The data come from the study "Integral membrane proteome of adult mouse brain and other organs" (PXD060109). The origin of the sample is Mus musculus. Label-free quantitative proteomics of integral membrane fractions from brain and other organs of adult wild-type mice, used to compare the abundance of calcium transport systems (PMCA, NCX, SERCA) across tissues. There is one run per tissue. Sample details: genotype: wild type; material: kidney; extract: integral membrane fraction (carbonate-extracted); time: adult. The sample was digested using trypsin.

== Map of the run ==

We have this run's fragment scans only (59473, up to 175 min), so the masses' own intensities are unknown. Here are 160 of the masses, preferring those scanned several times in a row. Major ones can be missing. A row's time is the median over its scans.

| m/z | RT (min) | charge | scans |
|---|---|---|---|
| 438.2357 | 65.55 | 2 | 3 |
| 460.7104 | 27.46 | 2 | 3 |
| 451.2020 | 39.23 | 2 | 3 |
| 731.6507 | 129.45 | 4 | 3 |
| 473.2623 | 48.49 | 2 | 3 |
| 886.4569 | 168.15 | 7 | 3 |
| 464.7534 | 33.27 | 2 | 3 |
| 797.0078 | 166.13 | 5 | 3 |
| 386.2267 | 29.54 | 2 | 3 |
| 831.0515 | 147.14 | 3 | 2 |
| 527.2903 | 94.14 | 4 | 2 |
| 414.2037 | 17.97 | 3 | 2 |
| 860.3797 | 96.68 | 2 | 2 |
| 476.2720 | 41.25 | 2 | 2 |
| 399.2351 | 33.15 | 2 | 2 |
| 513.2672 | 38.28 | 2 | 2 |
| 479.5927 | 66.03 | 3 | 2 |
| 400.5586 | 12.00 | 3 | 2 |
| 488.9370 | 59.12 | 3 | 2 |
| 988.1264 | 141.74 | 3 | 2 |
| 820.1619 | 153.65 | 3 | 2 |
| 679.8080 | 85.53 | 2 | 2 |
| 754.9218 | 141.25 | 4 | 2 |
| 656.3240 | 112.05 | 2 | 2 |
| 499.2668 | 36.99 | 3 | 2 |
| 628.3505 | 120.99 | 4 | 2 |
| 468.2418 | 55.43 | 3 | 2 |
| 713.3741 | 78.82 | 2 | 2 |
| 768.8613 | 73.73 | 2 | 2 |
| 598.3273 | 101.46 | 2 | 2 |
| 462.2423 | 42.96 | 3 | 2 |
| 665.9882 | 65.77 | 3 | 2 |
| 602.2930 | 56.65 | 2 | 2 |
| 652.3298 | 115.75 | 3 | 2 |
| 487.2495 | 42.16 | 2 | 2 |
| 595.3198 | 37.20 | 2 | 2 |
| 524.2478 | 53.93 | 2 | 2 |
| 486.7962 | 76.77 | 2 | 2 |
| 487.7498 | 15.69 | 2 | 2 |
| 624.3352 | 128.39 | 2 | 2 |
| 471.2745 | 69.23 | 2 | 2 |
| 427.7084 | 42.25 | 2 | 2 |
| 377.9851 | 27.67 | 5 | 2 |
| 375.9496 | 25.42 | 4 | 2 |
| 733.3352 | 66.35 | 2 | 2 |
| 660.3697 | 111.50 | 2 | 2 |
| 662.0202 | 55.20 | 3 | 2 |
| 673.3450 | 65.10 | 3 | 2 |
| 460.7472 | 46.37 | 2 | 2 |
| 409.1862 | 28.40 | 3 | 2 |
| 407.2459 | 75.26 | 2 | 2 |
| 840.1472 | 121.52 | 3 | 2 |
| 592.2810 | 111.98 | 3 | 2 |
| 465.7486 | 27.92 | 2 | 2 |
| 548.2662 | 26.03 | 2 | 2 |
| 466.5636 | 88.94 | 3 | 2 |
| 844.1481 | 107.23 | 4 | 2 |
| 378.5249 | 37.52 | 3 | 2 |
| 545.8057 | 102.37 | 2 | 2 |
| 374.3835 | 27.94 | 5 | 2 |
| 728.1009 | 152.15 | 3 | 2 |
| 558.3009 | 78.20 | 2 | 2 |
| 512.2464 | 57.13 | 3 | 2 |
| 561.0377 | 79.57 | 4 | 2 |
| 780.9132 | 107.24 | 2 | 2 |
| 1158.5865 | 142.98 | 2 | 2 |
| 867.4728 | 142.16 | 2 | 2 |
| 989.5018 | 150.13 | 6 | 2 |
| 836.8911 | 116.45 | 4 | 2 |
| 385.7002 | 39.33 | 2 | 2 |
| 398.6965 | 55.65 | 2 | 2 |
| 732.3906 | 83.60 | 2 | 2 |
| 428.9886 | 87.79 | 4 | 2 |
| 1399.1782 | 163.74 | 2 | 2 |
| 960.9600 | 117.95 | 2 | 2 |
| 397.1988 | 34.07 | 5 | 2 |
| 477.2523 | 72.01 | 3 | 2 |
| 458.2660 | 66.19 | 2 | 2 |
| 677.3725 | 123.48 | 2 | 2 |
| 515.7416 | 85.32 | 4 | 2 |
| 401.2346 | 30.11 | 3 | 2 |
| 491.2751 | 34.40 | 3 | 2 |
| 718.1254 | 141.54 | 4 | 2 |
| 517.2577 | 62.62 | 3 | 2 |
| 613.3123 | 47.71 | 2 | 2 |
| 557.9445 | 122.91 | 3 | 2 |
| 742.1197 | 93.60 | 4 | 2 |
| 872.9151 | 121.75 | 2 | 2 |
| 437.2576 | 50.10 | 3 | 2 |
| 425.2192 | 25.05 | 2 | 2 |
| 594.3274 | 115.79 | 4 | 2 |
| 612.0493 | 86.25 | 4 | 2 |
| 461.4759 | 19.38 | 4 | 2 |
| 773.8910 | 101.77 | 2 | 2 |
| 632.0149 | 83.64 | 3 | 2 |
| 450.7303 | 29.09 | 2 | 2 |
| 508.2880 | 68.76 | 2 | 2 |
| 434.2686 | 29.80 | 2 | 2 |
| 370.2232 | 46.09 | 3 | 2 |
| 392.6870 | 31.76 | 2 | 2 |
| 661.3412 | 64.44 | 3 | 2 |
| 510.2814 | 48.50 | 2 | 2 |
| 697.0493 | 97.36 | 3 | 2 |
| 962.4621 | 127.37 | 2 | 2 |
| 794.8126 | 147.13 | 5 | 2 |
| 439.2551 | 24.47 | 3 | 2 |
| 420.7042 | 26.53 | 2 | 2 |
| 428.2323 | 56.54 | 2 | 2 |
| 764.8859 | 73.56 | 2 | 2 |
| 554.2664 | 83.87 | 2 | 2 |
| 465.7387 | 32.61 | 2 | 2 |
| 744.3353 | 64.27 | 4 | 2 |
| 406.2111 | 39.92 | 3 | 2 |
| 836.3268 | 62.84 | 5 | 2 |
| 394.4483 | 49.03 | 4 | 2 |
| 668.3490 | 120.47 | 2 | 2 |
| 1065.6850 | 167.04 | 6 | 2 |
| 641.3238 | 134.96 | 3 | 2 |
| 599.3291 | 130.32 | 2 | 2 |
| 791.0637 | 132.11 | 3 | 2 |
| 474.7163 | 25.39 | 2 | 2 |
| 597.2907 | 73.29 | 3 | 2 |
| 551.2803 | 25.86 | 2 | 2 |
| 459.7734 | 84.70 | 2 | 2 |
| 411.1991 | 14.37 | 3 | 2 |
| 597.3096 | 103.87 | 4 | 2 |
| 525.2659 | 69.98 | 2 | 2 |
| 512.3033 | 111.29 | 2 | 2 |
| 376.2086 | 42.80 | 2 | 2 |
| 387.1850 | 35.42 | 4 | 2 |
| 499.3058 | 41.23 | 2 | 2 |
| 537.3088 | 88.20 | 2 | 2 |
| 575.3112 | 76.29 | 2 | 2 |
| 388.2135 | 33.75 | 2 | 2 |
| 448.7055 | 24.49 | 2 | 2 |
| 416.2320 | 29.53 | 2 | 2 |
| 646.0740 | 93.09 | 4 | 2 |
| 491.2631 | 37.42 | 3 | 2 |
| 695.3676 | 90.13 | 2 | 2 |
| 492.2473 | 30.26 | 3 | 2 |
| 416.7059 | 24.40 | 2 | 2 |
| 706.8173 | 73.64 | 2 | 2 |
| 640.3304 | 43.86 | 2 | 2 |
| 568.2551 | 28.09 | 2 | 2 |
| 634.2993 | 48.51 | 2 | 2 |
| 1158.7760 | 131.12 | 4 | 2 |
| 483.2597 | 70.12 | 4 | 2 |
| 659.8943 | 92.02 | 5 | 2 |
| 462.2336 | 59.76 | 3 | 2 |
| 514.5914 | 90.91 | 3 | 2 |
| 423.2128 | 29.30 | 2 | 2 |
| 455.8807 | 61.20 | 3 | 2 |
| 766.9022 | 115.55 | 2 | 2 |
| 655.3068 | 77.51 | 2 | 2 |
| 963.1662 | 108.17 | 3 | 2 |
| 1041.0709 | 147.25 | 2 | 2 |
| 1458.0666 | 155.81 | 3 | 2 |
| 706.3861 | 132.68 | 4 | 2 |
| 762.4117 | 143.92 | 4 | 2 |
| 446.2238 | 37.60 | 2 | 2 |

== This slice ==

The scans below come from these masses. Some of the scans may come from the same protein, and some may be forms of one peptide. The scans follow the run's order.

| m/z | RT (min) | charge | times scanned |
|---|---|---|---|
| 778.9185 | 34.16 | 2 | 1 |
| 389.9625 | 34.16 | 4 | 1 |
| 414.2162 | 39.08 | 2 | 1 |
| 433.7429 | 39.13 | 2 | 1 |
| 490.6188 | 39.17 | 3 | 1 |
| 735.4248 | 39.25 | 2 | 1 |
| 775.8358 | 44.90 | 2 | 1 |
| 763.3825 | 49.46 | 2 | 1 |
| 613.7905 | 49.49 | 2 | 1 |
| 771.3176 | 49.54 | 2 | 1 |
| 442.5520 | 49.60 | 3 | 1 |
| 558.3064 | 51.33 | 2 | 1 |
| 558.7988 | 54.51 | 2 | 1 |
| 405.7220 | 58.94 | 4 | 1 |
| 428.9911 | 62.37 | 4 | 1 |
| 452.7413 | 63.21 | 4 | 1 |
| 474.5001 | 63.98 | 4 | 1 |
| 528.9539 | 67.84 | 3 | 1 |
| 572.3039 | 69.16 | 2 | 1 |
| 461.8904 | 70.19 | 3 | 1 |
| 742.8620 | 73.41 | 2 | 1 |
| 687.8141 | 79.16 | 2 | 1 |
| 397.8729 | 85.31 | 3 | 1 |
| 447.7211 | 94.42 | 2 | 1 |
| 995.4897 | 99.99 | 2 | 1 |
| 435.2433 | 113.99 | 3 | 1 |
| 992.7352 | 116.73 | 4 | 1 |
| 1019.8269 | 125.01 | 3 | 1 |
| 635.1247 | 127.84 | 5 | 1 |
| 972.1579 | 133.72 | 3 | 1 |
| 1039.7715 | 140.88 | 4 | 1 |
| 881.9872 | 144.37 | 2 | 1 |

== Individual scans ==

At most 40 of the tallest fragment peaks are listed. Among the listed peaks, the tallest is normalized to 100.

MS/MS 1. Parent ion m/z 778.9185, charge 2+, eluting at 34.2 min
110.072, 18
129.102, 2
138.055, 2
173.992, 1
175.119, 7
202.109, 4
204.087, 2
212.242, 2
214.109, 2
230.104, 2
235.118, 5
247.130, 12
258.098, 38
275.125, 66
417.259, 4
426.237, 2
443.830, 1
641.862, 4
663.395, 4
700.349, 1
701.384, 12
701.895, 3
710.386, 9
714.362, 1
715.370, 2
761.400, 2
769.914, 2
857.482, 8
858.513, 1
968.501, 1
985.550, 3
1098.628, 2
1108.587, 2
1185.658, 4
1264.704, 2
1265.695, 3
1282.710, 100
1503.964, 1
Identified fragments: 175.119 y(1); 417.259 y(4); 857.482 y(8); 985.550 y(9); 1098.628 y(10); 1185.658 y(11); 1282.710 y(12); 641.862 y(12)++; 710.386 y(13)++; 275.125 b(2); 700.349 b(6); 968.501 y(9)-NH3; 1264.704 y(12)-H2O; 1265.695 y(12)-NH3; 701.384 y(13)-H2O++; 247.130 a(2); 769.914 parent-H2O++; 235.118 int. HP; 426.237 int. PSIQ; 110.072 imm H
Best hit: HHPSIQPTLEGGKR (0.99)
Source protein: Electron transfer flavoprotein-ubiquinone oxidoreductase, mitochondrial (Etfdh, Q921G7)

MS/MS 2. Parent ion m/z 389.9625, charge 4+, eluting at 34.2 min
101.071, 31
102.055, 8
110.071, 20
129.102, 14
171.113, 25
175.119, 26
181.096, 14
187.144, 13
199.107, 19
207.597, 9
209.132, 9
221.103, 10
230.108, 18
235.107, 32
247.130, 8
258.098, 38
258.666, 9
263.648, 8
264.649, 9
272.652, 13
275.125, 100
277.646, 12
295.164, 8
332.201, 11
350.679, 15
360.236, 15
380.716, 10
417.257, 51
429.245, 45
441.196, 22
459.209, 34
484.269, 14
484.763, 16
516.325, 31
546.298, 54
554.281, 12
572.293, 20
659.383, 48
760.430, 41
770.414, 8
The same neutral mass as scan 1, in a different charge state and at about the same time. The peaks in common include scan 1's b(2), y(1) and y(4).
Identified fragments: 175.119 y(1); 360.236 y(3); 417.257 y(4); 209.132 y(4)++; 546.298 y(5); 659.383 y(6); 760.430 y(7); 380.716 y(7)++; 429.245 y(8)++; 275.125 b(2); 459.209 b(4); 230.108 b(4)++; 572.293 b(5); 350.679 b(6)++; 264.649 y(5)-H2O++; 484.269 y(9)-H2O++; 484.763 y(9)-NH3++; 441.196 b(4)-H2O; 221.103 b(4)-H2O++; 554.281 b(5)-H2O; 277.646 b(5)-H2O++; 247.130 a(2); 171.113 int. PT-CO; 181.096 int. PT-H2O; 199.107 int. PT; 101.071 imm Q; 102.055 imm E; 110.071 imm H
Best hit: HHPSIQPTLEGGKR (0.99)
Source protein: Electron transfer flavoprotein-ubiquinone oxidoreductase, mitochondrial (Etfdh, Q921G7)

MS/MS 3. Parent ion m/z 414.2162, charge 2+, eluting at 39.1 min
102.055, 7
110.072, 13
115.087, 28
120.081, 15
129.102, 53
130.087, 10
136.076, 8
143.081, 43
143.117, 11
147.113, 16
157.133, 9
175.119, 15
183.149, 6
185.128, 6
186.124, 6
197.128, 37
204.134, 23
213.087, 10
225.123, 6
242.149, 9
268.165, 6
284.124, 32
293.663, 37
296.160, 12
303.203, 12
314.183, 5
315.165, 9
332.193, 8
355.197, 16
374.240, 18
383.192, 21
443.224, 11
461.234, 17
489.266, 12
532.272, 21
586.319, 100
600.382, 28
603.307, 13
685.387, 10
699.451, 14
Identified fragments: 147.113 y(1); 204.134 y(2); 332.193 y(3); 461.234 y(4); 532.272 y(5); 603.307 y(6); 225.123 b(2); 296.160 b(3); 129.102 y(1)-H2O; 130.087 y(1)-NH3; 186.124 y(2)-H2O; 314.183 y(3)-H2O; 315.165 y(3)-NH3; 443.224 y(4)-H2O; 197.128 a(2); 268.165 a(3); 102.055 imm E
Best hit: [Gln->pyro-Glu]-QLAAEQGK (0.99)
Source protein: Electron transfer flavoprotein-ubiquinone oxidoreductase, mitochondrial (Etfdh, Q921G7)

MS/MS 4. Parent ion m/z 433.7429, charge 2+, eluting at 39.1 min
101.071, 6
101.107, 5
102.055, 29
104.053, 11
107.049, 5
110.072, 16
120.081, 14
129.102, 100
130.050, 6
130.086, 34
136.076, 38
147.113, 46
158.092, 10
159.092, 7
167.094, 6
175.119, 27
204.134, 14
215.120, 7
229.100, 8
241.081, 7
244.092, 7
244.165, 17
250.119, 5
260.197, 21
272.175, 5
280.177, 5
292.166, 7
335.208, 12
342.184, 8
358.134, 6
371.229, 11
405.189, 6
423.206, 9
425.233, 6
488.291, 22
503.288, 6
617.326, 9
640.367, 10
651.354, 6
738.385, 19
Identified fragments: 147.113 y(1); 260.197 y(2); 488.291 y(4); 651.354 y(5); 738.385 y(6); 129.102 y(1)-H2O; 130.086 y(1)-NH3; 101.107 a(1); 425.233 parent-NH3++; 342.184 int. PML; 104.053 imm M; 136.076 imm Y
Best hit: KSYPMLK (0.99)
Source protein: Evolutionarily conserved signaling intermediate in Toll pathway, mitochondrial (Ecsit, Q9QZH6)

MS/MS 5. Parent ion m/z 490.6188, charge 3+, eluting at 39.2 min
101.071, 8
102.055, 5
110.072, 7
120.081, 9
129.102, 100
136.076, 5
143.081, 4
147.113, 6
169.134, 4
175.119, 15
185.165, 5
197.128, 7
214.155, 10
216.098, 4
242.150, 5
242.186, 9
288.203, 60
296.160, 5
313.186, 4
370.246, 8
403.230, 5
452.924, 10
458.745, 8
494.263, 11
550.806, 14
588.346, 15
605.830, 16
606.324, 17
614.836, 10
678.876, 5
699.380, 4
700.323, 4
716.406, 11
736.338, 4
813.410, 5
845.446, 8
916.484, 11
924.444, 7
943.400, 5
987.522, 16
Identified fragments: 175.119 y(1); 288.203 y(2); 403.230 y(3); 588.346 y(5); 716.406 y(6); 845.446 y(7); 916.484 y(8); 458.745 y(8)++; 987.522 y(9); 494.263 y(9)++; 550.806 y(10)++; 614.836 y(11)++; 678.876 y(12)++; 452.924 y(12)+++; 242.186 b(2); 370.246 b(3); 699.380 y(6)-NH3; 605.830 y(11)-H2O++; 606.324 y(11)-NH3++; 143.081 int. AA; 214.155 int. QL-CO; 242.150 int. QL; 313.186 int. QLA; 101.071 imm Q; 102.055 imm E
Best hit: LKQLAAEQGKDIR (0.99)
Source protein: Electron transfer flavoprotein-ubiquinone oxidoreductase, mitochondrial (Etfdh, Q921G7)

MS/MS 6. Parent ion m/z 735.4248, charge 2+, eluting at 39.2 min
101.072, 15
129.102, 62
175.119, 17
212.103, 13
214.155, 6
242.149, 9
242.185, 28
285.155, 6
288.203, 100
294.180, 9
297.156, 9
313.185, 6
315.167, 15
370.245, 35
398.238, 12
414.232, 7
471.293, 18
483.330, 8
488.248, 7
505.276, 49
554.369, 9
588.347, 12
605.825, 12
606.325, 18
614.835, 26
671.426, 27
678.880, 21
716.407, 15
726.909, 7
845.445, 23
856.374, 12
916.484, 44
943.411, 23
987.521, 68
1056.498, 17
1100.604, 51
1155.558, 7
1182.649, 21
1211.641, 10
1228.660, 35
Same neutral mass as scan 5, at another charge and at about the same time. Shared peaks include that scan's y(2), y(5), y(6), y(7), y(8), y(9), y(11)++ and y(12)++.
Identified fragments: 175.119 y(1); 288.203 y(2); 588.347 y(5); 716.407 y(6); 845.445 y(7); 916.484 y(8); 987.521 y(9); 1100.604 y(10); 1228.660 y(11); 614.835 y(11)++; 678.880 y(12)++; 242.185 b(2); 370.245 b(3); 483.330 b(4); 554.369 b(5); 1182.649 b(11); 1211.641 y(11)-NH3; 605.825 y(11)-H2O++; 606.325 y(11)-NH3++; 726.909 parent-NH3++; 214.155 int. QL-CO; 242.149 int. QL; 313.185 int. QLA; 101.072 imm Q
Best hit: LKQLAAEQGKDIR (0.99)
Source protein: Electron transfer flavoprotein-ubiquinone oxidoreductase, mitochondrial (Etfdh, Q921G7)
Likely also present: VSQVLSGPESDHSK (2+, m/z 735.36): 315.167 b(3); 414.232 b(4); 856.374 y(8); 943.411 y(9); 1056.498 y(10); 1155.558 y(11)

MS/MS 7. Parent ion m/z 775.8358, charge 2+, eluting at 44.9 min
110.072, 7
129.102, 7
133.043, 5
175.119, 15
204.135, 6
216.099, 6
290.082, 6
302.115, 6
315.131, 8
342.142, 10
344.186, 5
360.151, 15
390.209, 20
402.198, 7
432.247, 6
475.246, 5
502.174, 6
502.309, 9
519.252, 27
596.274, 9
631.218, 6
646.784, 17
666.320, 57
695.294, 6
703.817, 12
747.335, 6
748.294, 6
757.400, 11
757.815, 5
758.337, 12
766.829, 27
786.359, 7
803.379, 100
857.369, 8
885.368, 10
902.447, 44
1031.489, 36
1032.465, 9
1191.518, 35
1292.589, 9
Identified fragments: 175.119 y(1); 390.209 y(3); 519.252 y(4); 666.320 y(5); 803.379 y(6); 402.198 y(6)++; 902.447 y(7); 1031.489 y(8); 1191.518 y(9); 646.784 y(10)++; 703.817 y(11)++; 360.151 b(4); 748.294 b(7); 786.359 y(6)-NH3; 695.294 y(11)-NH3++; 342.142 b(4)-H2O; 502.174 b(5)-H2O; 631.218 b(6)-H2O; 766.829 parent-H2O++; 216.099 int. NT; 290.082 int. C[Carbamidomethyl]E; 110.072 imm H; 133.043 imm C(cam)
Best hit: GSNTC[Carbamidomethyl]EVHFENTR (0.99)
Source protein: Complex I assembly factor ACAD9, mitochondrial (Acad9, Q8JZN5)

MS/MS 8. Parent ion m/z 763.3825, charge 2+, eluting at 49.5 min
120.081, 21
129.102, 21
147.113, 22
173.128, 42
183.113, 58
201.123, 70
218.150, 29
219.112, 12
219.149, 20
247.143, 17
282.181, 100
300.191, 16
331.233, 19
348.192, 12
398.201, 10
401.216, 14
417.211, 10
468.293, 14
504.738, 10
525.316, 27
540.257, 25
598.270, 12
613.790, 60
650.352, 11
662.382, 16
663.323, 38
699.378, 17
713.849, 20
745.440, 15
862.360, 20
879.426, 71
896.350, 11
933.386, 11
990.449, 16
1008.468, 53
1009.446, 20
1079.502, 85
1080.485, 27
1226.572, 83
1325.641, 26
Identified fragments: 147.113 y(1); 218.150 y(2); 331.233 y(3); 468.293 y(4); 525.316 y(5); 879.426 y(8); 1008.468 y(9); 504.738 y(9)++; 1079.502 y(10); 540.257 y(10)++; 1226.572 y(11); 613.790 y(11)++; 1325.641 y(12); 663.323 y(12)++; 713.849 y(13)++; 201.123 b(2); 300.191 b(3); 598.270 b(11)++; 129.102 y(1)-H2O; 990.449 y(9)-H2O; 183.113 b(2)-H2O; 282.181 b(3)-H2O; 173.128 a(2); 219.112 int. FA; 219.149 int. VF-CO; 247.143 int. VF; 348.192 int. TVF; 120.081 imm F
Best hit: VTVFAEGC[Carbamidomethyl]HGHLAK (0.99)
Source protein: Electron transfer flavoprotein-ubiquinone oxidoreductase, mitochondrial (Etfdh, Q921G7)

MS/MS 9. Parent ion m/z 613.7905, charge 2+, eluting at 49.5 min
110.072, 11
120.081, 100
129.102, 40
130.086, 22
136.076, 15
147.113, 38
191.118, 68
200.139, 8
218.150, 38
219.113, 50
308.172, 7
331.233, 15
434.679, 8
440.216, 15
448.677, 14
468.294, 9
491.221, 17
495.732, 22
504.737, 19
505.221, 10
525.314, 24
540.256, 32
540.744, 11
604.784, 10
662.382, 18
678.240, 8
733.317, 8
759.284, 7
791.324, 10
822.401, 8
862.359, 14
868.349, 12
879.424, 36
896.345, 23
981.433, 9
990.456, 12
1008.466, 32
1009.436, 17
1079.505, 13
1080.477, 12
Against scan 8, the neutral mass is about 299.18 Da lighter. Shared peaks include that scan's y(3), y(4), y(5), y(8), y(9), y(9)++, y(10) and y(10)++. Shifted by that mass, divided by the ion's charge: scan 8's b(11)++ to 448.677 (b(8)++ here).
Identified fragments: 147.113 y(1); 218.150 y(2); 331.233 y(3); 468.294 y(4); 525.314 y(5); 822.401 y(7); 879.424 y(8); 440.216 y(8)++; 1008.466 y(9); 504.737 y(9)++; 1079.505 y(10); 540.256 y(10)++; 219.113 b(2); 759.284 b(7); 896.345 b(8); 448.677 b(8)++; 1009.436 b(9); 505.221 b(9)++; 1080.477 b(10); 129.102 y(1)-H2O; 130.086 y(1)-NH3; 200.139 y(2)-H2O; 990.456 y(9)-H2O; 495.732 y(9)-H2O++; 191.118 a(2); 868.349 a(8); 981.433 a(9); 604.784 parent-H2O++; 308.172 int. GHL; 110.072 imm H; 120.081 imm F
Best hit: FAEGC[Carbamidomethyl]HGHLAK (0.99)
Source protein: Electron transfer flavoprotein-ubiquinone oxidoreductase, mitochondrial (Etfdh, Q921G7)

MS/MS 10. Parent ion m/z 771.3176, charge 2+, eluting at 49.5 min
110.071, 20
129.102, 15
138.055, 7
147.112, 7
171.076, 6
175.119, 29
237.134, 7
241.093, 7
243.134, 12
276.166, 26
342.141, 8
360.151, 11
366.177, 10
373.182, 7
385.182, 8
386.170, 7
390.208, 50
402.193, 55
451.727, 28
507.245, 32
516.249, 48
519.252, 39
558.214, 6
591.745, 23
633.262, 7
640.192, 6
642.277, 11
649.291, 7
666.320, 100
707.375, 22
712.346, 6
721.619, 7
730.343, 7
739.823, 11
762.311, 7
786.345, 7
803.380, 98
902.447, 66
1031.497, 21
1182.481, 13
Against scan 7, the neutral mass is about 9.04 Da lighter. Recurring here: that scan's y(1), y(3), y(4), y(5), y(6), y(6)++, y(7) and y(8). Shifted by that mass: scan 7's y(9) to 1182.481.
Identified fragments: 175.119 y(1); 276.166 y(2); 390.208 y(3); 519.252 y(4); 666.320 y(5); 803.380 y(6); 402.193 y(6)++; 902.447 y(7); 451.727 y(7)++; 1031.497 y(8); 516.249 y(8)++; 1182.481 y(9); 591.745 y(9)++; 360.151 b(4); 640.192 b(6); 373.182 y(3)-NH3; 649.291 y(5)-NH3; 786.345 y(6)-NH3; 507.245 y(8)-H2O++; 633.262 y(10)-H2O++; 241.093 b(3)-H2O; 342.141 b(4)-H2O; 762.311 parent-H2O++; 237.134 int. VH; 366.177 int. EVH; 110.071 imm H
Best hit: GSNTC[Trioxidation]EVHFENTR (0.90)
Source protein: Complex I assembly factor ACAD9, mitochondrial (Acad9, Q8JZN5)

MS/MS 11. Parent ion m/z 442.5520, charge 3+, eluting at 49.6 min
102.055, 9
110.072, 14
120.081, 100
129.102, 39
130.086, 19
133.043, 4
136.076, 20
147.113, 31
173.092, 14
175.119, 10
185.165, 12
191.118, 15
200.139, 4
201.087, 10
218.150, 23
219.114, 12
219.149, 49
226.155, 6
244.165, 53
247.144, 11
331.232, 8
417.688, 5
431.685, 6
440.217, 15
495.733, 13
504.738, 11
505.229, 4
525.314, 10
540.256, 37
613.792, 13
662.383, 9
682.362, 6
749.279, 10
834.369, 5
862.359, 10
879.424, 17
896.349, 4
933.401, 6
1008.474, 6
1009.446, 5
Compared with scan 9, this peptide measures about 99.07 Da heavier. Recurring here: scan 9's y(2), y(3), y(5), y(8), y(8)++, y(9), y(9)++ and y(10)++.
Identified fragments: 147.113 y(1); 218.150 y(2); 331.232 y(3); 525.314 y(5); 879.424 y(8); 440.217 y(8)++; 1008.474 y(9); 504.738 y(9)++; 540.256 y(10)++; 613.792 y(11)++; 247.144 b(2); 129.102 y(1)-H2O; 130.086 y(1)-NH3; 200.139 y(2)-H2O; 495.733 y(9)-H2O++; 219.149 a(2); 173.092 int. AE-CO; 191.118 int. FA-CO; 201.087 int. AE; 219.114 int. FA; 102.055 imm E; 110.072 imm H; 120.081 imm F; 133.043 imm C(cam)
Best hit: VFAEGC[Carbamidomethyl]HGHLAK (0.99)
Source protein: Electron transfer flavoprotein-ubiquinone oxidoreductase, mitochondrial (Etfdh, Q921G7)

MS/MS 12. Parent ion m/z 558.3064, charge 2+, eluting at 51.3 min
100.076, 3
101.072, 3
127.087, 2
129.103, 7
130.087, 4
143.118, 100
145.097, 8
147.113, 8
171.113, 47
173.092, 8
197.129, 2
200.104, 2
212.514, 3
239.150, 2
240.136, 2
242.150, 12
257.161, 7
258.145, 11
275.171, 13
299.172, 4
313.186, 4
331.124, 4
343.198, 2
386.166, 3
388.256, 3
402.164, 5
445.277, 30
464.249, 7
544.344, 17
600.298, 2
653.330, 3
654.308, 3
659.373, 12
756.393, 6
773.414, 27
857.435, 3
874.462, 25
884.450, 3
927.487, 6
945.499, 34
Identified fragments: 147.113 y(1); 275.171 y(2); 388.256 y(3); 445.277 y(4); 544.344 y(5); 659.373 y(6); 773.414 y(7); 874.462 y(8); 945.499 y(9); 171.113 b(2); 242.150 b(3); 343.198 b(4); 129.103 y(1)-H2O; 130.087 y(1)-NH3; 257.161 y(2)-H2O; 258.145 y(2)-NH3; 756.393 y(7)-NH3; 857.435 y(8)-NH3; 927.487 y(9)-H2O; 464.249 y(9)-H2O++; 653.330 b(7)-H2O; 654.308 b(7)-NH3; 143.118 a(2); 145.097 int. AT-CO; 173.092 int. AT; 299.172 int. GIQ; 331.124 int. TND; 386.166 int. NDVG; 402.164 int. ATND; 101.072 imm Q
Best hit: GIATNDVGIQK (0.99)
Source protein: Electron transfer flavoprotein-ubiquinone oxidoreductase, mitochondrial (Etfdh, Q921G7)

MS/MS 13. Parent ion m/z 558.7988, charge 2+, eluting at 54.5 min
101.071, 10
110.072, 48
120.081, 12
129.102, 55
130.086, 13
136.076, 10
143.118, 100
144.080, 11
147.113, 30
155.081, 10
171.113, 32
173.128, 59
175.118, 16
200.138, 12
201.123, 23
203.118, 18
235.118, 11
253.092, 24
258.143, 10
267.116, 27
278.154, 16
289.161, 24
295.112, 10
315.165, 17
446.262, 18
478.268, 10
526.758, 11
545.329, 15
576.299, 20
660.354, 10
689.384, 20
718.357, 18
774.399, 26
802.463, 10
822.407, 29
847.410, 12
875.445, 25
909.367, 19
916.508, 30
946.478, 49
Relative to scan 12, this peptide measures about 0.98 Da heavier. Recurring here: scan 12's b(2) and y(1). Moved by the same mass: that scan's y(4) to 446.262, y(5) to 545.329, y(6) to 660.354, y(7) to 774.399, y(8) to 875.445.
Identified fragments: 147.113 y(1); 446.262 y(4); 545.329 y(5); 660.354 y(6); 774.399 y(7); 875.445 y(8); 946.478 y(9); 171.113 b(2); 129.102 y(1)-H2O; 130.086 y(1)-NH3; 258.143 y(2)-H2O; 143.118 a(2)
Best hit: GIATNDVGIQ[Deamidated]K (0.95)
Source protein: Electron transfer flavoprotein-ubiquinone oxidoreductase, mitochondrial (Etfdh, Q921G7)

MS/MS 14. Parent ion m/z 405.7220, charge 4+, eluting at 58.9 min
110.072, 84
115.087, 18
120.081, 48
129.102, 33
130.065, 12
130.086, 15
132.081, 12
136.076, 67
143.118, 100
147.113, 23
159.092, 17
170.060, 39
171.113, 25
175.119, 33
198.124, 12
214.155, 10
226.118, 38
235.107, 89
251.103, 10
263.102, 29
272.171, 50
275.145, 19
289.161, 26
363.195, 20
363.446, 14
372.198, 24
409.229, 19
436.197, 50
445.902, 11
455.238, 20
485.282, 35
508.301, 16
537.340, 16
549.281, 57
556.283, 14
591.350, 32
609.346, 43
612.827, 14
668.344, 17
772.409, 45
Identified fragments: 175.119 y(1); 272.171 y(2); 409.229 y(3); 508.301 y(4); 609.346 y(5); 772.409 y(6); 455.238 y(7)++; 556.283 y(9)++; 612.827 y(10)++; 363.195 y(12)++++; 171.113 b(2); 668.344 y(11)-NH3++; 143.118 a(2); 198.124 int. PQ-CO; 226.118 int. PQ; 110.072 imm H; 136.076 imm Y; 363.446 y(12)++++ 13C
Best hit: AVPQITTHYTVHPR (0.99)
Source protein: Electron transfer flavoprotein-ubiquinone oxidoreductase, mitochondrial (Etfdh, Q921G7)

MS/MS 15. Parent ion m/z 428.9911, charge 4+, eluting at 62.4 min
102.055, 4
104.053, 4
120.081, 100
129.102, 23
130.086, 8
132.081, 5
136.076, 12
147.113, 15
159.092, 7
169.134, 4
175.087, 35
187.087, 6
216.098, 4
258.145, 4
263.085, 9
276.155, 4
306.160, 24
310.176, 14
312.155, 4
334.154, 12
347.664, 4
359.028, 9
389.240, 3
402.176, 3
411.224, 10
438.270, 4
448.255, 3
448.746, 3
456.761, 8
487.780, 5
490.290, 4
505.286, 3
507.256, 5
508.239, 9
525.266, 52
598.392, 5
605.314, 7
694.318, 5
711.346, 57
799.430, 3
Identified fragments: 147.113 y(1); 276.155 y(2); 389.240 y(3); 490.290 y(4); 605.314 y(5); 799.430 b(7); 456.761 b(8)++; 505.286 b(9)++; 129.102 y(1)-H2O; 130.086 y(1)-NH3; 258.145 y(2)-H2O; 102.055 imm E
Best hit: KIDQEGKIPVDTLEK (0.90)
Source protein: Complex I assembly factor ACAD9, mitochondrial (Acad9, Q8JZN5)

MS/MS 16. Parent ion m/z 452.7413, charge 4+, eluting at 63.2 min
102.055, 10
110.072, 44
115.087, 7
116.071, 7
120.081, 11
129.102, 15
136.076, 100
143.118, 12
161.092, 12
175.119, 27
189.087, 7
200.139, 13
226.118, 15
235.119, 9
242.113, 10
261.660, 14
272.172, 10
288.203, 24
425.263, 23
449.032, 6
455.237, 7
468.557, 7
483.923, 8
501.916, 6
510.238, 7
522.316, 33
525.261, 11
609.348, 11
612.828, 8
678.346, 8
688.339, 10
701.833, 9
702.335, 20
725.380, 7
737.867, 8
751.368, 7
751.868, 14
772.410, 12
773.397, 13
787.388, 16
Relative to scan 14, this peptide measures about 188.08 Da heavier. The peaks in common include that scan's y(1), y(2), y(5), y(6), y(7)++ and y(10)++.
Identified fragments: 175.119 y(1); 272.172 y(2); 609.348 y(5); 772.410 y(6); 455.237 y(7)++; 612.828 y(10)++; 725.380 y(12)++; 483.923 y(12)+++; 189.087 b(2); 242.113 b(3)-H2O; 161.092 a(2); 226.118 int. PQ; 235.119 int. HP; 110.072 imm H; 136.076 imm Y
Best hit: TSAVPQITTHYTVHPR (0.99)
Source protein: Electron transfer flavoprotein-ubiquinone oxidoreductase, mitochondrial (Etfdh, Q921G7)

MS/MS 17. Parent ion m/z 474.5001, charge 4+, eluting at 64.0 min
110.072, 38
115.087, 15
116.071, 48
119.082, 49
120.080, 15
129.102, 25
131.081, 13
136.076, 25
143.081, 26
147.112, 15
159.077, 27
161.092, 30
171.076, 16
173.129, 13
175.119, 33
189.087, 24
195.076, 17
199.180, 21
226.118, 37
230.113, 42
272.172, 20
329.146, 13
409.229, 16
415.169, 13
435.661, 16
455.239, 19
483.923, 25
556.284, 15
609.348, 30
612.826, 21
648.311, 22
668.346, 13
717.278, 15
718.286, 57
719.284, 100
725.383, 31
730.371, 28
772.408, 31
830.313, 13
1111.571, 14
Relative to scan 16, the neutral mass is about 87.04 Da heavier. Recurring here: scan 16's y(1), y(2), y(5), y(6), y(7)++, y(10)++, y(12)++ and y(12)+++.
Identified fragments: 175.119 y(1); 272.172 y(2); 409.229 y(3); 609.348 y(5); 772.408 y(6); 455.239 y(7)++; 1111.571 y(9); 556.284 y(9)++; 612.826 y(10)++; 725.383 y(12)++; 483.923 y(12)+++; 189.087 b(2); 668.346 y(11)-NH3++; 171.076 b(2)-H2O; 329.146 b(4)-H2O; 161.092 a(2); 110.072 imm H; 136.076 imm Y
Best hit: STSAVPQITTHYTVHPR (0.99)
Source protein: Electron transfer flavoprotein-ubiquinone oxidoreductase, mitochondrial (Etfdh, Q921G7)

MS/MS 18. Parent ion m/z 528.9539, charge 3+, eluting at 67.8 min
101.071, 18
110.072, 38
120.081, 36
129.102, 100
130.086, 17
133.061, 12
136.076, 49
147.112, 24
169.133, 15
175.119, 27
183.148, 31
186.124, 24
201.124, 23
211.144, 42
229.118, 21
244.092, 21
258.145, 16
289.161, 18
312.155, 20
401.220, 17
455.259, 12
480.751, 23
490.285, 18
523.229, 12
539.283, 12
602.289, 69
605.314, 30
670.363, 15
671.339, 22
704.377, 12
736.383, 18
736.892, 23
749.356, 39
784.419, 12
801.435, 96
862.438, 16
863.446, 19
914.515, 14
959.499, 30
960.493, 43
Against scan 15, the neutral mass is about 128.10 Da lighter. The peaks in common include scan 15's y(1), y(4) and y(5). Shifted by that mass: that scan's b(7) to 671.339 (b(6) here).
Identified fragments: 147.112 y(1); 490.285 y(4); 605.314 y(5); 704.377 y(6); 801.435 y(7); 401.220 y(7)++; 914.515 y(8); 736.383 y(13)++; 229.118 b(2); 671.339 b(6); 784.419 b(7); 129.102 y(1)-H2O; 130.086 y(1)-NH3; 258.145 y(2)-H2O; 670.363 y(12)-NH3++; 539.283 b(10)-H2O++; 201.124 a(2); 312.155 int. PVD; 101.071 imm Q
Best hit: IDQEGKIPVDTLEK (0.99)
Source protein: Complex I assembly factor ACAD9, mitochondrial (Acad9, Q8JZN5)

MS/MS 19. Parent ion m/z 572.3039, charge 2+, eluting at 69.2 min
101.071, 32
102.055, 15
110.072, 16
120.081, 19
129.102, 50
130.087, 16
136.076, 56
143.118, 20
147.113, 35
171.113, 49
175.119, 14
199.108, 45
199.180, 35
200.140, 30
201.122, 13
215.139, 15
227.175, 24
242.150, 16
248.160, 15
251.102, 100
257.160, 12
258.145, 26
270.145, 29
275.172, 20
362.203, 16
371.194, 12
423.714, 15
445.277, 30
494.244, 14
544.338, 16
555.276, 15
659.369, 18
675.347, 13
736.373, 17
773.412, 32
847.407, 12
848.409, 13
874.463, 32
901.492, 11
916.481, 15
Against scan 12, the neutral mass is about 27.99 Da heavier. Shared peaks include that scan's y(1), y(2), y(4), y(5), y(6), y(7) and y(8). Shifted by that mass: scan 12's b(2) to 199.108, b(3) to 270.145, b(4) to 371.194.
Identified fragments: 147.113 y(1); 275.172 y(2); 445.277 y(4); 544.338 y(5); 659.369 y(6); 773.412 y(7); 874.463 y(8); 199.108 b(2); 270.145 b(3); 371.194 b(4); 129.102 y(1)-H2O; 130.087 y(1)-NH3; 257.160 y(2)-H2O; 258.145 y(2)-NH3; 171.113 a(2); 242.150 a(3); 101.071 imm Q
Best hit: [Formyl]-GIATNDVGIQK (0.85); anything else (0.15)
Source protein: Electron transfer flavoprotein-ubiquinone oxidoreductase, mitochondrial (Etfdh, Q921G7)

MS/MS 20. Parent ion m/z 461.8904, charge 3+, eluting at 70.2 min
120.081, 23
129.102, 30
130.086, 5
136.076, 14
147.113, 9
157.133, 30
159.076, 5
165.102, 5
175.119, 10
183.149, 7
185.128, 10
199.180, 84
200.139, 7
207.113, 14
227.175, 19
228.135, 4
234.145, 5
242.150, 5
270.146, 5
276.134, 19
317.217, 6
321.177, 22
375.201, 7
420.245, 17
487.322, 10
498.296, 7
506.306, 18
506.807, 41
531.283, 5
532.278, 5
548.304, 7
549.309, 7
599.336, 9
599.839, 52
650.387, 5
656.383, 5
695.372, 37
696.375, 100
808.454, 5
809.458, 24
Identified fragments: 147.113 y(1); 317.217 y(3); 487.322 y(5); 650.387 y(6); 159.076 b(2); 129.102 y(1)-H2O; 130.086 y(1)-NH3; 136.076 imm Y
Best hit: ASC[Carbamidomethyl]DAQTYGIGLK (0.90)
Source protein: Electron transfer flavoprotein-ubiquinone oxidoreductase, mitochondrial (Etfdh, Q921G7)
Likely also present: IIFQVSSK (2+, m/z 461.27): 227.175 b(2); 234.145 y(2); 321.177 y(3); 420.245 y(4); 548.304 y(5); 695.372 y(6); 808.454 y(7)

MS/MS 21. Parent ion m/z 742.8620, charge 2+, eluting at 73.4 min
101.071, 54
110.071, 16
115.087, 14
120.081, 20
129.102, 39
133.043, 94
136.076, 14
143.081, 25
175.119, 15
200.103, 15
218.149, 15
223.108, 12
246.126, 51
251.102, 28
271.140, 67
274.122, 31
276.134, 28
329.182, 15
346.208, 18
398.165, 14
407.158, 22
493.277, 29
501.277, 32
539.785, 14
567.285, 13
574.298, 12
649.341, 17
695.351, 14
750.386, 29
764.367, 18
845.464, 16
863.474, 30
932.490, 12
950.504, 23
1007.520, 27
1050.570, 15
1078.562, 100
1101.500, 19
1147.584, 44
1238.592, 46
Identified fragments: 407.158 y(3); 1101.500 y(11); 143.081 b(2); 271.140 b(3); 649.341 b(7); 750.386 b(8); 863.474 b(9); 950.504 b(10); 1007.520 b(11); 1078.562 b(12); 539.785 b(12)++; 1238.592 b(13); 845.464 b(9)-H2O; 932.490 b(10)-H2O; 115.087 a(2); 1050.570 a(12); 200.103 int. AQ; 246.126 int. C[Carbamidomethyl]L-CO; 274.122 int. C[Carbamidomethyl]L; 329.182 int. LSGA; 101.071 imm Q; 110.071 imm H; 133.043 imm C(cam)
Best hit: AAQIGAHTLSGAC[Carbamidomethyl]LD (0.99)
Source protein: Electron transfer flavoprotein-ubiquinone oxidoreductase, mitochondrial (Etfdh, Q921G7)

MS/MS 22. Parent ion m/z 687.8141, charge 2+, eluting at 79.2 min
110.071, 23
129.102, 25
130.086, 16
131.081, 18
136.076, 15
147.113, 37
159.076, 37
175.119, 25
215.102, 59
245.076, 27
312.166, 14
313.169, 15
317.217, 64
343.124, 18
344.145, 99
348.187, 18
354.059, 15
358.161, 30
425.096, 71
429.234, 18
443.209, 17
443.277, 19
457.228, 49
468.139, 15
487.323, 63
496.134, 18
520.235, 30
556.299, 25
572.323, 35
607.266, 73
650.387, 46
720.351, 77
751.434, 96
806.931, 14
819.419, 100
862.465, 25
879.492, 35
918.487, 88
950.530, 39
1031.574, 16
Against scan 20, the neutral mass is about 9.04 Da lighter. The peaks in common include scan 20's b(2), y(1), y(3), y(5) and y(6).
Identified fragments: 147.113 y(1); 317.217 y(3); 487.323 y(5); 650.387 y(6); 751.434 y(7); 879.492 y(8); 950.530 y(9); 159.076 b(2); 425.096 b(4); 496.134 b(5); 129.102 y(1)-H2O; 130.086 y(1)-NH3; 862.465 y(8)-NH3; 131.081 a(2); 468.139 a(5); 354.059 int. SC[Trioxidation]D; 136.076 imm Y
Best hit: ASC[Trioxidation]DAQTYGIGLK (0.90)
Source protein: Electron transfer flavoprotein-ubiquinone oxidoreductase, mitochondrial (Etfdh, Q921G7)

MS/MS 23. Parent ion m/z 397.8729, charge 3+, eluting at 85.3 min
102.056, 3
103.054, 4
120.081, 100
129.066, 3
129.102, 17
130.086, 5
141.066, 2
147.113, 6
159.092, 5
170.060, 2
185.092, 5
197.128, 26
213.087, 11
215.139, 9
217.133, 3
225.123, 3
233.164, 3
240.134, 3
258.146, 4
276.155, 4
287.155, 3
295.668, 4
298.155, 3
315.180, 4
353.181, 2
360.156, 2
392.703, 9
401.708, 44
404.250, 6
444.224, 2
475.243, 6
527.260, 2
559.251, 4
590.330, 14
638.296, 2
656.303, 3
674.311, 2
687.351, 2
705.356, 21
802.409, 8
Identified fragments: 147.113 y(1); 276.155 y(2); 404.250 y(3); 590.330 y(4); 295.668 y(4)++; 705.356 y(5); 353.181 y(5)++; 802.409 y(6); 401.708 y(6)++; 475.243 y(7)++; 129.102 y(1)-H2O; 130.086 y(1)-NH3; 258.146 y(2)-H2O; 287.155 y(4)-NH3++; 687.351 y(5)-H2O; 392.703 y(6)-H2O++; 225.123 b(2)-H2O; 102.056 a(1); 215.139 a(2); 185.092 int. PD-CO; 213.087 int. PD; 315.180 int. WK; 360.156 int. FPD; 444.224 int. WKE; 527.260 int. PDWK; 559.251 int. DWKE; 656.303 int. PDWKE; 120.081 imm F; 159.092 imm W
Best hit: ELFPDWKEK (0.99)
Source protein: Electron transfer flavoprotein-ubiquinone oxidoreductase, mitochondrial (Etfdh, Q921G7)

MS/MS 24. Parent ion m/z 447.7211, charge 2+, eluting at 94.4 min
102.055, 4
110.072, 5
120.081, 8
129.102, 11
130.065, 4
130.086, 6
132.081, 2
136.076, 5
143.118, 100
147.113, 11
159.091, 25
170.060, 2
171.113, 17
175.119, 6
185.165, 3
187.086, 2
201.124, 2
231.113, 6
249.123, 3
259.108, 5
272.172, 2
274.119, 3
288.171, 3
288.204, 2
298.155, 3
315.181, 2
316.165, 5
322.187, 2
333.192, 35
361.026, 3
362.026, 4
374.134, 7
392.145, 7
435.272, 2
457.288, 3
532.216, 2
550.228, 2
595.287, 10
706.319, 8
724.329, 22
Identified fragments: 147.113 y(1); 333.192 y(2); 595.287 y(4); 724.329 y(5); 171.113 b(2); 129.102 y(1)-H2O; 130.086 y(1)-NH3; 315.181 y(2)-H2O; 316.165 y(2)-NH3; 706.319 y(5)-H2O; 143.118 a(2); 374.134 int. EFD-H2O; 392.145 int. EFD; 102.055 imm E; 120.081 imm F; 159.091 imm W
Best hit: GIEFDWK (0.95)
Source protein: BOS complex subunit TMEM147 (Tmem147, Q9CQG6)

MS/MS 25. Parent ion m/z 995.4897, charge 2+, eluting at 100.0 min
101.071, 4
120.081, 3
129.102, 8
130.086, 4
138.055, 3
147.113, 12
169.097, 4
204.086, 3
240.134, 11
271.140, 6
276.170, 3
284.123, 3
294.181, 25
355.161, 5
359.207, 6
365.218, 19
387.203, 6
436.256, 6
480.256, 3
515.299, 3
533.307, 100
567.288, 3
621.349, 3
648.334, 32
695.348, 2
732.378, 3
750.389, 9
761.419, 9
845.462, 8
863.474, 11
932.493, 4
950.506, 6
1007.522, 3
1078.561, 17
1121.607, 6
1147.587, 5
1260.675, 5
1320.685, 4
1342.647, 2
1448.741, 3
Relative to scan 21, the neutral mass is about 505.26 Da heavier. Recurring here: scan 21's b(3), b(8), b(9), b(10), b(11) and b(12).
Identified fragments: 147.113 y(1); 294.181 y(2); 365.218 y(3); 436.256 y(4); 533.307 y(5); 648.334 y(6); 761.419 y(7); 271.140 b(3); 750.389 b(8); 863.474 b(9); 950.506 b(10); 1007.522 b(11); 1078.561 b(12); 1342.647 b(14); 129.102 y(1)-H2O; 130.086 y(1)-NH3; 276.170 y(2)-H2O; 732.378 b(8)-H2O; 845.462 b(9)-H2O; 932.493 b(10)-H2O; 169.097 int. PA; 240.134 int. PAA; 284.123 int. DPA; 355.161 int. DPAA; 387.203 int. PAAF; 101.071 imm Q; 120.081 imm F
Best hit: AAQIGAHTLSGAC[Trioxidation]LDPAAFK (0.90)
Source protein: Electron transfer flavoprotein-ubiquinone oxidoreductase, mitochondrial (Etfdh, Q921G7)

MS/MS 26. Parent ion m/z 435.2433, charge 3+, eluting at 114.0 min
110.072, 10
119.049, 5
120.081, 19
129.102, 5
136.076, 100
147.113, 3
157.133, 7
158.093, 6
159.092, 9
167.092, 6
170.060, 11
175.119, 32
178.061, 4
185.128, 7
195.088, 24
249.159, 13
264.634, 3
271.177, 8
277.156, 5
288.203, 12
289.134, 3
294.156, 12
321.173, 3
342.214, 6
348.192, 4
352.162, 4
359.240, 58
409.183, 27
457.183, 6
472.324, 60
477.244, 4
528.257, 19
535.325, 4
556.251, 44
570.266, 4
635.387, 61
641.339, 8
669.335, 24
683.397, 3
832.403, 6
Identified fragments: 175.119 y(1); 288.203 y(2); 359.240 y(3); 472.324 y(4); 635.387 y(5); 195.088 b(2); 294.156 b(3); 409.183 b(4); 556.251 b(5); 669.335 b(6); 832.403 b(7); 158.093 y(1)-NH3; 271.177 y(2)-NH3; 342.214 y(3)-NH3; 167.092 a(2); 528.257 a(5); 641.339 a(6); 157.133 int. LA-CO; 185.128 int. LA; 249.159 int. IY-CO; 277.156 int. IY; 348.192 int. YLA; 352.162 int. HVD; 110.072 imm H; 120.081 imm F; 136.076 imm Y
Best hit: GHVDFIYLALR (0.99)
Source protein: Evolutionarily conserved signaling intermediate in Toll pathway, mitochondrial (Ecsit, Q9QZH6)

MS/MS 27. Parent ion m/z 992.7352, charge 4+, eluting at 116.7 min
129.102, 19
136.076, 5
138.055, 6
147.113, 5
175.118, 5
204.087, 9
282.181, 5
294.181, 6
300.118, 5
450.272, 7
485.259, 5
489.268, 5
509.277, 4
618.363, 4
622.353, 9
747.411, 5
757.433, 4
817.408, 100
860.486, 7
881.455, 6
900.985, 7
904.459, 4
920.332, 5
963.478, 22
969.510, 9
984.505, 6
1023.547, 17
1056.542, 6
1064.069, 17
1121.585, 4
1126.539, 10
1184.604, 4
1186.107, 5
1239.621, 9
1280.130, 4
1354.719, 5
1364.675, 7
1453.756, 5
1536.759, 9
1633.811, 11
Identified fragments: 175.118 y(1); 757.433 y(7); 969.510 y(9); 485.259 y(9)++; 1056.542 y(10); 1184.604 y(11); 1354.719 y(13); 1453.756 y(14); 900.985 y(17)++; 1064.069 y(20)++; 1121.585 y(21)++; 1186.107 y(22)++; 1280.130 y(24)++; 1126.539 y(32)+++; 282.181 b(3)-H2O; 904.459 b(8)-H2O; 300.118 int. PSD; 136.076 imm Y
Best hit: VTVYQMSLPSDSTGMEDPTQPHIVGIQSPDQQAALAR (0.90)
Source protein: Evolutionarily conserved signaling intermediate in Toll pathway, mitochondrial (Ecsit, Q9QZH6)

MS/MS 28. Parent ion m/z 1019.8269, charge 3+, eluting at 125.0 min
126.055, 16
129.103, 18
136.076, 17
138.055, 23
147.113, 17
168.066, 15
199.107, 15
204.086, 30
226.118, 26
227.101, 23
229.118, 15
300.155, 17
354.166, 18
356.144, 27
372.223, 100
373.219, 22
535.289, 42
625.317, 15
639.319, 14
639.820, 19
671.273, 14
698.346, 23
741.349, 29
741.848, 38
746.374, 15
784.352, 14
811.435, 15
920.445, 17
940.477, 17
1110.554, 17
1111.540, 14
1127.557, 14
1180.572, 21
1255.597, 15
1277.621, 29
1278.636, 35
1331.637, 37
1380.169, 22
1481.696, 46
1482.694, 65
Identified fragments: 147.113 y(1); 372.223 y(3); 535.289 y(4); 698.346 y(5); 811.435 y(6); 940.477 y(7); 1255.597 y(9); 1481.696 y(11); 741.349 y(11)++; 300.155 b(3); 1180.572 b(20)++; 129.103 y(1)-H2O; 356.144 int. PEE; 784.352 int. PEEWEL; 136.076 imm Y; 741.848 y(11)++ 13C; 1482.694 y(11) 13C
Best hit: ADLPPPEEEKVEEIPEEWELYYPQK (0.90)
Source protein: Evolutionarily conserved signaling intermediate in Toll pathway, mitochondrial (Ecsit, Q9QZH6)

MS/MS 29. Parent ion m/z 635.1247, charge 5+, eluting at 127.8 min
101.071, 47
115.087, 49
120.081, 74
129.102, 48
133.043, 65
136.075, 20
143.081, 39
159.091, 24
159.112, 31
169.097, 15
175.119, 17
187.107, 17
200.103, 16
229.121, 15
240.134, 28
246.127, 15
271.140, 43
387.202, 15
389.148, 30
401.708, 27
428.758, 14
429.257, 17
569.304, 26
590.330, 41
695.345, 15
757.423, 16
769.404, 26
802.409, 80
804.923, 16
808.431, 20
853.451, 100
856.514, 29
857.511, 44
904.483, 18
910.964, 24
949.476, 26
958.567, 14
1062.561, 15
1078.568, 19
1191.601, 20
Relative to scan 21, the neutral mass is about 1686.88 Da heavier. Shared peaks include that scan's b(2), b(3) and b(12).
Identified fragments: 590.330 y(4); 802.409 y(6); 401.708 y(6)++; 949.476 y(7); 1062.561 y(8); 1191.601 y(9); 769.404 y(12)++; 804.923 y(13)++; 853.451 y(14)++; 569.304 y(14)+++; 910.964 y(15)++; 143.081 b(2); 271.140 b(3); 1078.568 b(12); 129.102 y(1)-H2O; 115.087 a(2); 169.097 int. PA; 200.103 int. AQ; 240.134 int. PAA; 387.202 int. PAAF; 389.148 int. C[Carbamidomethyl]LD; 101.071 imm Q; 120.081 imm F; 133.043 imm C(cam); 159.091 imm W
Best hit: AAQIGAHTLSGAC[Carbamidomethyl]LDPAAFKELFPDWKEK (0.90)
Source protein: Electron transfer flavoprotein-ubiquinone oxidoreductase, mitochondrial (Etfdh, Q921G7)

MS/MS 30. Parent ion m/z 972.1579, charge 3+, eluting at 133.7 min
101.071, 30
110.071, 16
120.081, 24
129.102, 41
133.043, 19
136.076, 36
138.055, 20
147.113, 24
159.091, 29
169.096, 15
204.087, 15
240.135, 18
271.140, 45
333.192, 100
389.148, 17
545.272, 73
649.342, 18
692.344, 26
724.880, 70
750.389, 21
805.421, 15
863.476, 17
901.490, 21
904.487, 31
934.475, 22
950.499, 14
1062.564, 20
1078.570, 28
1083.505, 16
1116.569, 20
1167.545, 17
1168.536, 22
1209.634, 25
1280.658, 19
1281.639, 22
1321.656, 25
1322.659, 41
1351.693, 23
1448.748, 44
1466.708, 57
Against scan 29, this peptide measures about 257.14 Da lighter. Shared peaks include that scan's b(3) and b(12). Moved by the same mass: that scan's y(4) to 333.192 (y(2) here), y(6) to 545.272 (y(4) here), y(7) to 692.344 (y(5) here), y(8) to 805.421 (y(6) here), y(9) to 934.475 (y(7) here).
Identified fragments: 147.113 y(1); 333.192 y(2); 545.272 y(4); 692.344 y(5); 805.421 y(6); 934.475 y(7); 1062.564 y(8); 1209.634 y(9); 1280.658 y(10); 1448.748 y(12); 724.880 y(12)++; 1322.659 y(24)++; 271.140 b(3); 649.342 b(7); 750.389 b(8); 863.476 b(9); 950.499 b(10); 1078.570 b(12); 1351.693 b(14); 1466.708 b(15); 129.102 y(1)-H2O; 169.096 int. PA; 240.135 int. PAA; 389.148 int. C[Carbamidomethyl]LD; 101.071 imm Q; 110.071 imm H; 120.081 imm F; 133.043 imm C(cam); 159.091 imm W
Best hit: AAQIGAHTLSGAC[Carbamidomethyl]LDPAAFKELFPDWK (0.99)
Source protein: Electron transfer flavoprotein-ubiquinone oxidoreductase, mitochondrial (Etfdh, Q921G7)

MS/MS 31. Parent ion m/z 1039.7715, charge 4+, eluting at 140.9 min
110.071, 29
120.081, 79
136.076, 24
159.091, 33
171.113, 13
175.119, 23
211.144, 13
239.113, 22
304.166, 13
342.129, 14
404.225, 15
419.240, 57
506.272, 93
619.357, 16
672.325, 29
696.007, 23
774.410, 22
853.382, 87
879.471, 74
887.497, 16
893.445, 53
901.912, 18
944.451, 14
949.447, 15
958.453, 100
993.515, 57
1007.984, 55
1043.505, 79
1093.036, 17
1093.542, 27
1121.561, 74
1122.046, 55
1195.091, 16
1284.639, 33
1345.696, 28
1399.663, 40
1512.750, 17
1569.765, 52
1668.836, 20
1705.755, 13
Identified fragments: 175.119 y(1); 419.240 y(3); 506.272 y(4); 619.357 y(5); 879.471 y(7); 993.515 y(8); 1121.561 y(9); 1284.639 y(10); 1399.663 y(11); 1512.750 y(12); 1569.765 y(13); 1668.836 y(14); 239.113 b(2); 1705.755 b(15); 853.382 b(15)++; 901.912 b(16)++; 958.453 b(17)++; 1007.984 b(18)++; 672.325 b(18)+++; 1043.505 b(19)++; 696.007 b(19)+++; 1093.036 b(20)++; 1195.091 b(22)++; 949.447 b(17)-H2O++; 171.113 int. VA; 211.144 int. PL; 304.166 int. VGF; 110.071 imm H; 120.081 imm F; 136.076 imm Y; 1093.542 b(20)++ 13C
Best hit: HTYGGSFLYHLNEGEPLVAVGFVVGLDYQNPYLSPFR (0.99)
Source protein: Electron transfer flavoprotein-ubiquinone oxidoreductase, mitochondrial (Etfdh, Q921G7)

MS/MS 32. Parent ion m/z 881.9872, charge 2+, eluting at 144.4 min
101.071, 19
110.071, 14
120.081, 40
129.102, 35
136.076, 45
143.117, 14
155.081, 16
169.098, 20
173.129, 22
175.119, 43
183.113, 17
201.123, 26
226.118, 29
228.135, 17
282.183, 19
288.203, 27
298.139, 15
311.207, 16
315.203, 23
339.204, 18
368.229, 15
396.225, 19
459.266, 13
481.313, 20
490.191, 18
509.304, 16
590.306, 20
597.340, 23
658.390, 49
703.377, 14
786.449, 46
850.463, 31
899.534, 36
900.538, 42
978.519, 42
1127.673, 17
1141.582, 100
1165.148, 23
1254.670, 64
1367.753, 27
Identified fragments: 175.119 y(1); 288.203 y(2); 459.266 y(4); 590.306 y(5); 850.463 y(7); 978.519 y(8); 1141.582 y(9); 1254.670 y(10); 1367.753 y(11); 228.135 b(3); 396.225 b(5); 509.304 b(6); 143.117 a(2); 368.229 a(5); 481.313 a(6); 155.081 int. GP; 169.098 int. PA; 226.118 int. GPA; 282.183 int. PAL; 339.204 int. LGPA; 101.071 imm Q; 120.081 imm F; 136.076 imm Y
Best hit: GLGPALLYQFLMNGIR (0.99)
Source protein: Solute carrier family 25 member 35 (Slc25a35, Q5SWT3)

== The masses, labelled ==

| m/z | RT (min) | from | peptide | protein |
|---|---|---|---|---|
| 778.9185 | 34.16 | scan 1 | HHPSIQPTLEGGKR | Etfdh |
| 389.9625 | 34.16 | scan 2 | HHPSIQPTLEGGKR | Etfdh |
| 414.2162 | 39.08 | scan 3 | [Gln->pyro-Glu]-QLAAEQGK | Etfdh |
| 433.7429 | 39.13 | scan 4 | KSYPMLK | Ecsit |
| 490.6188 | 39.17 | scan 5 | LKQLAAEQGKDIR | Etfdh |
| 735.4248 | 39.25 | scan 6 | LKQLAAEQGKDIR | Etfdh |
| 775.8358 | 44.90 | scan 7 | GSNTC[Carbamidomethyl]EVHFENTR | Acad9 |
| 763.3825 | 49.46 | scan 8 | VTVFAEGC[Carbamidomethyl]HGHLAK | Etfdh |
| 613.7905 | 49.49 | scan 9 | FAEGC[Carbamidomethyl]HGHLAK | Etfdh |
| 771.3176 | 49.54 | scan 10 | GSNTC[Trioxidation]EVHFENTR | Acad9 |
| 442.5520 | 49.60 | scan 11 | VFAEGC[Carbamidomethyl]HGHLAK | Etfdh |
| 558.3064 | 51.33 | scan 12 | GIATNDVGIQK | Etfdh |
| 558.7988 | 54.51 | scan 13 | GIATNDVGIQ[Deamidated]K | Etfdh |
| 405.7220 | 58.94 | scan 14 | AVPQITTHYTVHPR | Etfdh |
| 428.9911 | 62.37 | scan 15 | KIDQEGKIPVDTLEK | Acad9 |
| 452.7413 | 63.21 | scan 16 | TSAVPQITTHYTVHPR | Etfdh |
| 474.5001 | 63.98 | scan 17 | STSAVPQITTHYTVHPR | Etfdh |
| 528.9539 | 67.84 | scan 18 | IDQEGKIPVDTLEK | Acad9 |
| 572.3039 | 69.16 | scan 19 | [Formyl]-GIATNDVGIQK | Etfdh |
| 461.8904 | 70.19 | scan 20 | ASC[Carbamidomethyl]DAQTYGIGLK | Etfdh |
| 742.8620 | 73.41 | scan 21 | AAQIGAHTLSGAC[Carbamidomethyl]LD | Etfdh |
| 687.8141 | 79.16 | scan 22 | ASC[Trioxidation]DAQTYGIGLK | Etfdh |
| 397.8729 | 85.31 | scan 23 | ELFPDWKEK | Etfdh |
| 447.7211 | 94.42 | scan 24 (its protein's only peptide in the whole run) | GIEFDWK | Tmem147 (rests on one peptide) |
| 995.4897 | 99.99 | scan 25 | AAQIGAHTLSGAC[Trioxidation]LDPAAFK | Etfdh |
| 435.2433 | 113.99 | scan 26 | GHVDFIYLALR | Ecsit |
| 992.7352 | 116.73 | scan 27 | VTVYQMSLPSDSTGMEDPTQPHIVGIQSPDQQAALAR | Ecsit |
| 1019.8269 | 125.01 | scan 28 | ADLPPPEEEKVEEIPEEWELYYPQK | Ecsit |
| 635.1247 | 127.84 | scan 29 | AAQIGAHTLSGAC[Carbamidomethyl]LDPAAFKELFPDWKEK | Etfdh |
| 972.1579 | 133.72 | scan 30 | AAQIGAHTLSGAC[Carbamidomethyl]LDPAAFKELFPDWK | Etfdh |
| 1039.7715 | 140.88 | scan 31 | HTYGGSFLYHLNEGEPLVAVGFVVGLDYQNPYLSPFR | Etfdh |
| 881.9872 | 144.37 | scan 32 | GLGPALLYQFLMNGIR | Slc25a35 |

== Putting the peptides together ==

- Scans 1, 2, 3, 5, 6, 8, 9, 11, 12, 13, 14, 16, 17, 19, 20, 21, 22, 23, 25, 29, 30 and 31: 17 peptides of Electron transfer flavoprotein-ubiquinone oxidoreductase, mitochondrial (Etfdh, Q921G7). These scans cover residues 34-50, 86-98, 105-133, 212-222, 240-253, 263-275, 301-337 and 344-357 of its 616 residues.
- Scans 4, 26, 27 and 28: 4 peptides of Evolutionarily conserved signaling intermediate in Toll pathway, mitochondrial (Ecsit, Q9QZH6). These scans cover residues 105-115, 190-196, 242-278 and 307-331 of its 435 residues.
- Scans 7, 10, 15 and 18: 3 peptides of Complex I assembly factor ACAD9, mitochondrial (Acad9, Q8JZN5). These scans cover residues 90-104 and 271-283 of its 625 residues.